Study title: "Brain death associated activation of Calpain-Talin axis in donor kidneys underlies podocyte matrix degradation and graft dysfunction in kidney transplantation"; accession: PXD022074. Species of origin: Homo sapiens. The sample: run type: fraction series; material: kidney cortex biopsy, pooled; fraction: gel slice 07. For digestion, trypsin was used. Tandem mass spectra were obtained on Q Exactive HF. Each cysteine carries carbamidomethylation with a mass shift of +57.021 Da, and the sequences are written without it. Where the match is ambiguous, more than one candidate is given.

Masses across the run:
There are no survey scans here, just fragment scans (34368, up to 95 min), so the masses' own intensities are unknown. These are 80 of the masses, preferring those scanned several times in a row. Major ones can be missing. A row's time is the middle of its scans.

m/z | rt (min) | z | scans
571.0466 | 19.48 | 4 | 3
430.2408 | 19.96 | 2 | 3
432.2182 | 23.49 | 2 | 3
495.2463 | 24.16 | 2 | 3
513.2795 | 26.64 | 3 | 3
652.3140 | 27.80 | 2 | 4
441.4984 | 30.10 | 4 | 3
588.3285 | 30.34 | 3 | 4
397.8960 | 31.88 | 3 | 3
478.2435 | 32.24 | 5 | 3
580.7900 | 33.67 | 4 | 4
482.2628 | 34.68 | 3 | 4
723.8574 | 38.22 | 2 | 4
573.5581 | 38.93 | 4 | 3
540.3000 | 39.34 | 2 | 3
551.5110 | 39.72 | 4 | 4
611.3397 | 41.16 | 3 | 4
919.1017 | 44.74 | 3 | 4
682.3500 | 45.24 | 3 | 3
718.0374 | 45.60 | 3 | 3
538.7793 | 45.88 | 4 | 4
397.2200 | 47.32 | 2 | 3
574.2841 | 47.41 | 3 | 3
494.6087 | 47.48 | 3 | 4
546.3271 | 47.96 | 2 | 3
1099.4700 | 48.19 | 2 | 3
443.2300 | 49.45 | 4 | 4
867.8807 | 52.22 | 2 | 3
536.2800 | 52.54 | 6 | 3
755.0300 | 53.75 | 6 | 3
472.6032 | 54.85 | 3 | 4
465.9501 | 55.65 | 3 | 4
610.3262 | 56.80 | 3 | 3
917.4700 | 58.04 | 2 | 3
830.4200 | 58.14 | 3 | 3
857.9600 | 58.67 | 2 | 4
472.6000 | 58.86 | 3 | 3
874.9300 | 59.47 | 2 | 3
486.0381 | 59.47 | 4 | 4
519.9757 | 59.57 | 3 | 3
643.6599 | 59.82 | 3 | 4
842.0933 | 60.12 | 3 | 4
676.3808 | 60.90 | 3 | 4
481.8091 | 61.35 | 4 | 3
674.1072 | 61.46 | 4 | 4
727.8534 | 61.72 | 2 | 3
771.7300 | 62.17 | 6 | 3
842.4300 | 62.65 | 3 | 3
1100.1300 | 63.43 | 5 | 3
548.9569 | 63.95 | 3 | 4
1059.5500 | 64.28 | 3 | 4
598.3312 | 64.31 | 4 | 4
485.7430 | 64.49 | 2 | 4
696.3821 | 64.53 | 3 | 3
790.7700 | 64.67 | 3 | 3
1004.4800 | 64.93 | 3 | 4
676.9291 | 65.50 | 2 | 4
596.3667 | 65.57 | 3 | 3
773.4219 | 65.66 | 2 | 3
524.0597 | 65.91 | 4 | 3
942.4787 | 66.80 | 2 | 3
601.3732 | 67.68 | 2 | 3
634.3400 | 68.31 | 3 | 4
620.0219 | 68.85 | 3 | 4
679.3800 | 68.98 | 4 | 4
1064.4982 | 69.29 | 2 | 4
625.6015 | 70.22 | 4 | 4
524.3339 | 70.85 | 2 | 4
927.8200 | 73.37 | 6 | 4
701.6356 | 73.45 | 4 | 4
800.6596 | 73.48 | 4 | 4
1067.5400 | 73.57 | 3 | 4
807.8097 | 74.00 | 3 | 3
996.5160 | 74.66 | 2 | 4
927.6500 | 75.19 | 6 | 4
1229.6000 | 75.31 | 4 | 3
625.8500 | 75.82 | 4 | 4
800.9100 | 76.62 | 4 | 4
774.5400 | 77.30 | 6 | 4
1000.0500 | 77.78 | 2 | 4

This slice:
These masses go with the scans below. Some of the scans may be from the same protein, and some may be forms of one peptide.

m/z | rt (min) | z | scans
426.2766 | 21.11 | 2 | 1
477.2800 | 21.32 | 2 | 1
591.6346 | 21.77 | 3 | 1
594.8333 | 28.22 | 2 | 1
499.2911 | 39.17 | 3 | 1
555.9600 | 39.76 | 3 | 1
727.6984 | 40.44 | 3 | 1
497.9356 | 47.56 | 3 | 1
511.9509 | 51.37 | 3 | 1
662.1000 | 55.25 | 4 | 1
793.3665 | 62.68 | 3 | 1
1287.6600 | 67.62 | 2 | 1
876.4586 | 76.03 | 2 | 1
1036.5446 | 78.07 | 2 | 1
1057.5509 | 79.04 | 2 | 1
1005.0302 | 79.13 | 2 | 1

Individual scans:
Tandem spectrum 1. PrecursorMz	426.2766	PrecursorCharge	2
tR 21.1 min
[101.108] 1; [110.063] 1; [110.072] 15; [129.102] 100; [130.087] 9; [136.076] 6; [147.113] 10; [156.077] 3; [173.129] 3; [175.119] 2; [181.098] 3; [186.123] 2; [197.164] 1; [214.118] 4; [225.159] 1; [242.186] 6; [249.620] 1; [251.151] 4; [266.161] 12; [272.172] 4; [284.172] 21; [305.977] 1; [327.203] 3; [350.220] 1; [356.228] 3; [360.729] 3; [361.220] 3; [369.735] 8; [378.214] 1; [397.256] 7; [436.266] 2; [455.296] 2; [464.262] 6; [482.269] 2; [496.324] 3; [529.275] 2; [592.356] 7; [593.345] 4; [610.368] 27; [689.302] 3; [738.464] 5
Candidate: LKNVIHK - near certain, 99%
Fragment ions: 147.113 [y1]; 284.172 [y2]; 397.256 [y3]; 496.324 [y4]; 610.368 [y5]; 738.464 [y6]; 369.735 [y6 2+]; 242.186 [b2]; 356.228 [b3]; 455.296 [b4]; 129.102 [y1-H2O]; 130.087 [y1-NH3]; 266.161 [y2-H2O]; 593.345 [y5-NH3]; 361.220 [y6-NH3 2+]; 225.159 [b2-NH3]; 186.123 [internal-NV-CO]; 214.118 [internal-NV]; 251.151 [internal-IH]; 327.203 [internal-NVI]; 350.220 [internal-VIH]; 464.262 [internal-NVIH]; 101.108 [K immonium]; 110.072 [H immonium]

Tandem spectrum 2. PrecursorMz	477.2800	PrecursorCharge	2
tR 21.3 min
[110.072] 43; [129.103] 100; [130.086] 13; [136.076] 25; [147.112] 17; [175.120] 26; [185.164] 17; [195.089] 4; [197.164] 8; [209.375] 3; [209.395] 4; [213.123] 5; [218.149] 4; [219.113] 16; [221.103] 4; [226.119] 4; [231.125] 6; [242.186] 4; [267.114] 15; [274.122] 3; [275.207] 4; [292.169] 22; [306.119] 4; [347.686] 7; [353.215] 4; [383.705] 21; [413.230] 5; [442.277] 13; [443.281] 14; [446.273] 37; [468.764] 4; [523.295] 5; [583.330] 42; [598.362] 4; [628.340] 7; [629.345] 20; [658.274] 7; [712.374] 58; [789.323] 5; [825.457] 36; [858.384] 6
Candidate: KLEHGLTR - near certain, 99%
Fragment ions: 175.120 [y1]; 446.273 [y4]; 583.330 [y5]; 292.169 [y5 2+]; 712.374 [y6]; 825.457 [y7]; 413.230 [y7 2+]; 242.186 [b2]; 347.686 [y6-H2O 2+]; 353.215 [b3-H2O]; 468.764 [p-NH3 2+]; 195.089 [internal-HG]; 110.072 [H immonium]

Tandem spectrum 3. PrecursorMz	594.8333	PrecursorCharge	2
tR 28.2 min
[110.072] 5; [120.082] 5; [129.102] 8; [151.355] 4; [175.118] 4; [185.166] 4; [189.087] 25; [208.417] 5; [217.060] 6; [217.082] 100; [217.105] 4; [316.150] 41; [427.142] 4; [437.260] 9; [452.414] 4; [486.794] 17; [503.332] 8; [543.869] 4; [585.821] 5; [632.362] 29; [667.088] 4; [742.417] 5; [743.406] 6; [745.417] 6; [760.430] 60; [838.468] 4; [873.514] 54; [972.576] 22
Candidate: SEVLQESIRK - near certain, 99%
Fragment ions: 503.332 [y4]; 760.430 [y6]; 873.514 [y7]; 437.260 [y7 2+]; 972.576 [y8]; 486.794 [y8 2+]; 217.082 [b2]; 316.150 [b3]; 129.102 [y1-H2O]; 742.417 [y6-H2O]; 743.406 [y6-NH3]; 189.087 [a2]; 585.821 [p-H2O 2+]

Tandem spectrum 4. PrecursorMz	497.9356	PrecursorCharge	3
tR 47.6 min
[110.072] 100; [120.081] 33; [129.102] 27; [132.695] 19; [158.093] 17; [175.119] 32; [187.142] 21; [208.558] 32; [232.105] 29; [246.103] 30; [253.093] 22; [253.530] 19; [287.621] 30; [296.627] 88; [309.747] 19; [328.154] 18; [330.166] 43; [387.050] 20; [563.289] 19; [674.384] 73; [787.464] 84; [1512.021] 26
Candidate: HDTHTILDTLVAR - near certain, 99%
Fragment ions: 175.119 [y1]; 674.384 [y6]; 787.464 [y7]; 253.093 [b2]; 246.103 [b4 2+]; 296.627 [b5 2+]; 158.093 [y1-NH3]; 287.621 [b5-H2O 2+]; 330.166 [internal-LDT]; 110.072 [H immonium]

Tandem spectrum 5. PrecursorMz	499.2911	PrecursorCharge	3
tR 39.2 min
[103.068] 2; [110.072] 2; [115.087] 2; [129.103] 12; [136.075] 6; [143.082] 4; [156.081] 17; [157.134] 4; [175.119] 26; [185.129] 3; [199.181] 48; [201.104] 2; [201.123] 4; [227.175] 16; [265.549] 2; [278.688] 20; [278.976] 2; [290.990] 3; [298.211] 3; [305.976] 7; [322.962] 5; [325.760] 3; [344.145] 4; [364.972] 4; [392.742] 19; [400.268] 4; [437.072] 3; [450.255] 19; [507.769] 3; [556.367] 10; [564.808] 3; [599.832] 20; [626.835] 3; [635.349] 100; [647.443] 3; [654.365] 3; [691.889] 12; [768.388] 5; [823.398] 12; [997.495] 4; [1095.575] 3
Candidate: LLAAIDDIDRPKR - near certain, 99%
Fragment ions: 175.119 [y1]; 400.268 [y3]; 556.367 [y4]; 278.688 [y4 2+]; 392.742 [y6 2+]; 450.255 [y7 2+]; 507.769 [y8 2+]; 599.832 [y10 2+]; 635.349 [y11 2+]; 691.889 [y12 2+]; 227.175 [b2]; 298.211 [b3]; 654.365 [y5-NH3]; 626.835 [y11-NH3 2+]; 199.181 [a2]; 115.087 [internal-AA-CO]; 143.082 [internal-AA]; 157.134 [internal-LA-CO]; 185.129 [internal-LA]; 344.145 [internal-IDD]

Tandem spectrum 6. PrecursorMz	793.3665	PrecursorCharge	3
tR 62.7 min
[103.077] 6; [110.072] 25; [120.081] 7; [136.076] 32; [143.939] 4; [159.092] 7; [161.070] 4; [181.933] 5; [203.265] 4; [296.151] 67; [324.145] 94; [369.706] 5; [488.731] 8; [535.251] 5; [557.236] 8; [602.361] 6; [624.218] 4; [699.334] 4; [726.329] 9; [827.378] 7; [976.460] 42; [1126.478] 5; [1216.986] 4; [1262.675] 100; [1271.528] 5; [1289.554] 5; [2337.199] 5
Candidate: DLCTHVTPDSYIPCLADLCK - very likely, 90%
Fragment ions: 535.251 [y4]; 976.460 [y8]; 488.731 [y8 2+]; 726.329 [b6]; 827.378 [b7]; 1126.478 [b10]; 1289.554 [b11]; 1271.528 [b11-H2O]; 557.236 [internal-PCLAD]; 110.072 [H immonium]; 136.076 [Y immonium]

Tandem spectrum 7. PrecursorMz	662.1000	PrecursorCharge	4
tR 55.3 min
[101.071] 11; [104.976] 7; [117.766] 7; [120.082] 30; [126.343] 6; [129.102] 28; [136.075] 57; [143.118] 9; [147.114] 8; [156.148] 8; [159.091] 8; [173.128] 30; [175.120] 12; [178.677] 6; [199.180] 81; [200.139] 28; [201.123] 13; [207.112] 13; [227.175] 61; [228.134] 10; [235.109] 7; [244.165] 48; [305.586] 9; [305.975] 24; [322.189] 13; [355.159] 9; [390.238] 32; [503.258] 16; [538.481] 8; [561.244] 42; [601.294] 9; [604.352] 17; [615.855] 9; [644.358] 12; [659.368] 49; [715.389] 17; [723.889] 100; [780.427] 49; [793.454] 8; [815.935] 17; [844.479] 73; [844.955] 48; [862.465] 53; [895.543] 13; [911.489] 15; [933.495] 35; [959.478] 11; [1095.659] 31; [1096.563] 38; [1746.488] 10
Candidate: SPQESLSDLGAIESLRVPGKEEFR selected as M+1 - very likely, 90%
Fragment ions: 175.120 [y1]; 322.189 [y2]; 615.855 [y10 2+]; 659.368 [y11 2+]; 723.889 [y12 2+]; 780.427 [y13 2+]; 815.935 [y14 2+]; 715.389 [y12-NH3 2+]; 355.159 [internal-PQE]; 101.071 [Q immonium]; 120.082 [F immonium]

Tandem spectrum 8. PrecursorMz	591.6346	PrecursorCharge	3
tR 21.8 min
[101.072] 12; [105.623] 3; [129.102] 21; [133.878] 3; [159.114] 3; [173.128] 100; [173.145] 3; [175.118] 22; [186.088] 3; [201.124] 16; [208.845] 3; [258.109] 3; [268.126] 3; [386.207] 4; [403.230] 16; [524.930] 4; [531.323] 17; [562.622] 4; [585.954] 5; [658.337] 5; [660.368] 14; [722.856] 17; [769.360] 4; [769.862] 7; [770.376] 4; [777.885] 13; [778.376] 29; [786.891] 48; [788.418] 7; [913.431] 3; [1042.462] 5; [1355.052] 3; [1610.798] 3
Candidate: SLQERNQEQEKVER - near certain, 99%
Fragment ions: 175.118 [y1]; 403.230 [y3]; 531.323 [y4]; 660.368 [y5]; 788.418 [y6]; 658.337 [y10 2+]; 722.856 [y11 2+]; 786.891 [y12 2+]; 524.930 [y12 3+]; 562.622 [y13 3+]; 201.124 [b2]; 386.207 [y3-NH3]; 777.885 [y12-H2O 2+]; 778.376 [y12-NH3 2+]; 173.128 [a2]; 585.954 [p-NH3 3+]; 258.109 [internal-QE]; 101.072 [Q immonium]

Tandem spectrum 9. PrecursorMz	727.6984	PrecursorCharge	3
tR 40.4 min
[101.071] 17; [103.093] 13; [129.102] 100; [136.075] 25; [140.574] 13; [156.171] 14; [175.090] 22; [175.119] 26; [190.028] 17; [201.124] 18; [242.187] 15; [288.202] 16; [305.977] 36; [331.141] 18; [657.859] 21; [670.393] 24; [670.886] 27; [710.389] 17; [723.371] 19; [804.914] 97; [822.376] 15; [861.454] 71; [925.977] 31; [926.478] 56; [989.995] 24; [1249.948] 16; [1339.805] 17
Candidate: MAQELYMEQKNERLELR - near certain, 99%
Fragment ions: 175.119 [y1]; 288.202 [y2]; 657.859 [y10 2+]; 723.371 [y11 2+]; 804.914 [y12 2+]; 861.454 [y13 2+]; 925.977 [y14 2+]; 989.995 [y15 2+]; 331.141 [b3]; 175.090 [a2]; 101.071 [Q immonium]; 136.075 [Y immonium]; 926.478 [y14 2+ isotope]

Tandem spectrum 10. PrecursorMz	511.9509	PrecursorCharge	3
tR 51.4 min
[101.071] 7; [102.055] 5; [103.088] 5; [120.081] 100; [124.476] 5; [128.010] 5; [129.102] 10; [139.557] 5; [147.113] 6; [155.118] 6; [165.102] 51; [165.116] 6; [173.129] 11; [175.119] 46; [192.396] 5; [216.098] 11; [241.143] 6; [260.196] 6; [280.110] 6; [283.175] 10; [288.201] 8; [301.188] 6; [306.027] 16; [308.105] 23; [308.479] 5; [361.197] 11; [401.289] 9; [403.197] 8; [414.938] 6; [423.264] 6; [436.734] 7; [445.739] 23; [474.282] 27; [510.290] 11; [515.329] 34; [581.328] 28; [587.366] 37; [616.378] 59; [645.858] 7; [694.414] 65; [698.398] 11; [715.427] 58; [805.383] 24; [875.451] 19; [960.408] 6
Candidate: DKRFEELTNLIR - near certain, 99%
Fragment ions: 175.119 [y1]; 288.201 [y2]; 401.289 [y3]; 515.329 [y4]; 616.378 [y5]; 645.858 [y10 2+]; 805.383 [b6]; 403.197 [b6 2+]; 102.055 [E immonium]; 120.081 [F immonium]
Further peaks fit a co-eluting peptide: AGSILASYLK (2+), giving 147.113 [y1]; 216.098 [b3]; 260.196 [y2]; 510.290 [y4]; 581.328 [y5]; 694.414 [y6]

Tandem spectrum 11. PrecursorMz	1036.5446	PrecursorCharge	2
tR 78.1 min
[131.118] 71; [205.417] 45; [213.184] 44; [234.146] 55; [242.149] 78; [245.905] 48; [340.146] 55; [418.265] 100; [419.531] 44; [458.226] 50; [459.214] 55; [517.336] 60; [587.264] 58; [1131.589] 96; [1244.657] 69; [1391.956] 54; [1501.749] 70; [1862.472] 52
Candidate: LQDTLEQIEEQLDVALSK - very likely, 90%
Fragment ions: 234.146 [y2]; 418.265 [y4]; 517.336 [y5]; 1131.589 [y10]; 1244.657 [y11]; 1501.749 [y13]; 242.149 [b2]; 458.226 [b4]; 340.146 [b3-NH3]

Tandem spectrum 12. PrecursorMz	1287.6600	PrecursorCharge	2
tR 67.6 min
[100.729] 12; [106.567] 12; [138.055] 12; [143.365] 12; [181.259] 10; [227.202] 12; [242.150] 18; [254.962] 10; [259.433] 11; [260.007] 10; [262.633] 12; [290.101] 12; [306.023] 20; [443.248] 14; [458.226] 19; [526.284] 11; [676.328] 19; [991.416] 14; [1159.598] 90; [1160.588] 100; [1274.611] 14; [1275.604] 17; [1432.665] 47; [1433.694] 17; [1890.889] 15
Candidate: IQESLIDLEVSADPTATLTAAEER selected as M+2 - very likely, 90%
Fragment ions: 676.328 [y6]; 1159.598 [y11]; 1274.611 [y12]; 242.150 [b2]; 458.226 [b4]; 443.248 [internal-ESLI]; 1275.604 [y12 isotope]

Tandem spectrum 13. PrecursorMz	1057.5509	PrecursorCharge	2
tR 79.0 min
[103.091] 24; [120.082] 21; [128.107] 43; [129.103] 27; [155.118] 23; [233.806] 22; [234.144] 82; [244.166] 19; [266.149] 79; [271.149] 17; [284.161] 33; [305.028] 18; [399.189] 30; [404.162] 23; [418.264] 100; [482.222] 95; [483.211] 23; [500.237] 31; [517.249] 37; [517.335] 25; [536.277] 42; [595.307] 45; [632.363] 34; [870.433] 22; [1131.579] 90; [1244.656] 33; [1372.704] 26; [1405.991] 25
Relative to scan 11, the neutral mass is about 42.01 Da heavier. Shared peaks include scan 11's y2, y4, y5, y10 and y11. Shifted by that mass: that scan's b2 to 284.161, b4 to 500.237.
Candidate: [+42.0106]-LQDTLEQIEEQLDVALSK - very likely, 90%
Fragment ions: 234.144 [y2]; 418.264 [y4]; 517.335 [y5]; 632.363 [y6]; 1131.579 [y10]; 1244.656 [y11]; 284.161 [b2]; 399.189 [b3]; 500.237 [b4]; 870.433 [b7]; 129.103 [y1-H2O]; 266.149 [b2-H2O]; 482.222 [b4-H2O]; 483.211 [b4-NH3]; 595.307 [b5-H2O]; 128.107 [a1]

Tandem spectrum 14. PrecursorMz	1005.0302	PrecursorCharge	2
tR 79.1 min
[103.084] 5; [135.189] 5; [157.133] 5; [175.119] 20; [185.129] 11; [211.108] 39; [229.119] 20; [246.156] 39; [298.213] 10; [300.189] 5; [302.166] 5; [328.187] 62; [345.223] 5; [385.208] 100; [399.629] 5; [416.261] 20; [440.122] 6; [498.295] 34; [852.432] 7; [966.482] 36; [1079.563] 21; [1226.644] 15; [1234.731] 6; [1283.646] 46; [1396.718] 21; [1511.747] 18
Candidate: [+42.0106]-SVVGIDLGFLNCYIAVAR - near certain, 99%
Fragment ions: 175.119 [y1]; 246.156 [y2]; 345.223 [y3]; 416.261 [y4]; 852.432 [y7]; 966.482 [y8]; 1079.563 [y9]; 1226.644 [y10]; 1283.646 [y11]; 1396.718 [y12]; 1511.747 [y13]; 229.119 [b2]; 328.187 [b3]; 385.208 [b4]; 498.295 [b5]; 211.108 [b2-H2O]; 300.189 [a3]; 157.133 [internal-IA-CO]; 185.129 [internal-IA]

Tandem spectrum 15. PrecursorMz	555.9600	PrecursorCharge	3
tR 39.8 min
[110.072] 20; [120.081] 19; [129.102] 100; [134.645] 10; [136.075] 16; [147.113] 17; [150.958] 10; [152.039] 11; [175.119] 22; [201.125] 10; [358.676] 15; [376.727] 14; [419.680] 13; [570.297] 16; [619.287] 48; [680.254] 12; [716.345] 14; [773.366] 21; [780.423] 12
Candidate: VGERQPLLGPPESMR - very likely, 90%
Fragment ions: 175.119 [y1]; 619.287 [y5]; 716.345 [y6]; 358.676 [y6 2+]; 773.366 [y7]; 570.297 [b5]; 780.423 [b7]; 129.102 [a2]

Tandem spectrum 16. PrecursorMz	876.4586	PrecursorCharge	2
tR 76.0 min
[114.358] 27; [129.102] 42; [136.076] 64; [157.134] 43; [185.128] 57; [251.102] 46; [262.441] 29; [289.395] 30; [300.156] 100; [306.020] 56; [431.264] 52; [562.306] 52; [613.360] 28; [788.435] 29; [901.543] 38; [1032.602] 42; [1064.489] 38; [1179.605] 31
Candidate: ALDYEQMLLLMANVK - very likely, 90%
Fragment ions: 431.264 [y4]; 562.306 [y5]; 901.543 [y8]; 1032.602 [y9]; 185.128 [b2]; 300.156 [b3]; 129.102 [y1-H2O]; 157.134 [a2]; 136.076 [Y immonium]

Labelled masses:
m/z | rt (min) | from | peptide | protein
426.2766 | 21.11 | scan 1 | LKNVIHK | EIF3B
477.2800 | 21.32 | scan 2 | KLEHGLTR | VPS50
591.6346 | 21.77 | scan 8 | SLQERNQEQEKVER | EIF3C (or a close relative)
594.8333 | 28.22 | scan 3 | SEVLQESIRK | VPS50
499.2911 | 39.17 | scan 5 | LLAAIDDIDRPKR | VPS50
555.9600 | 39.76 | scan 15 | VGERQPLLGPPESMR | EIF3C (or a close relative)
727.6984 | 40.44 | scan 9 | MAQELYMEQKNERLELR | EIF3B
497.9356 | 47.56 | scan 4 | HDTHTILDTLVAR | FHIP1B
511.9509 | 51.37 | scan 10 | DKRFEELTNLIR | EIF3C (or a close relative)
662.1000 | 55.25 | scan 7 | SPQESLSDLGAIESLRVPGKEEFR selected as M+1 | VPS50
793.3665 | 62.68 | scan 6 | DLCTHVTPDSYIPCLADLCK | VPS50
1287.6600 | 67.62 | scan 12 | IQESLIDLEVSADPTATLTAAEER selected as M+2 | VPS50
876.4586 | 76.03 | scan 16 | ALDYEQMLLLMANVK | VPS50
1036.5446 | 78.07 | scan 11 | LQDTLEQIEEQLDVALSK | VPS50
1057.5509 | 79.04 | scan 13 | [+42.0106]-LQDTLEQIEEQLDVALSK | VPS50
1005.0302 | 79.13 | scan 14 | [+42.0106]-SVVGIDLGFLNCYIAVAR | HSPA4L

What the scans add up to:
- Scans 1 and 9: 2 peptides of Eukaryotic translation initiation factor 3 subunit B (EIF3B, P55884). These scans cover residues 203-209 and 763-779 of its 814 residues.
- Scans 2, 3, 5, 6, 7, 11, 12, 13 and 16: 8 peptides of Syndetin (VPS50, Q96JG6). These scans cover residues 15-38, 226-243, 311-330, 379-386, 434-443, 679-702, 788-802 and 952-964 of its 964 residues.
- Scans 8, 10 and 15: 3 peptides of Eukaryotic translation initiation factor 3 subunit C (EIF3C, Q99613). These scans cover residues 54-65, 654-667 and 720-734 of its 913 residues. Each could also come from a close relative.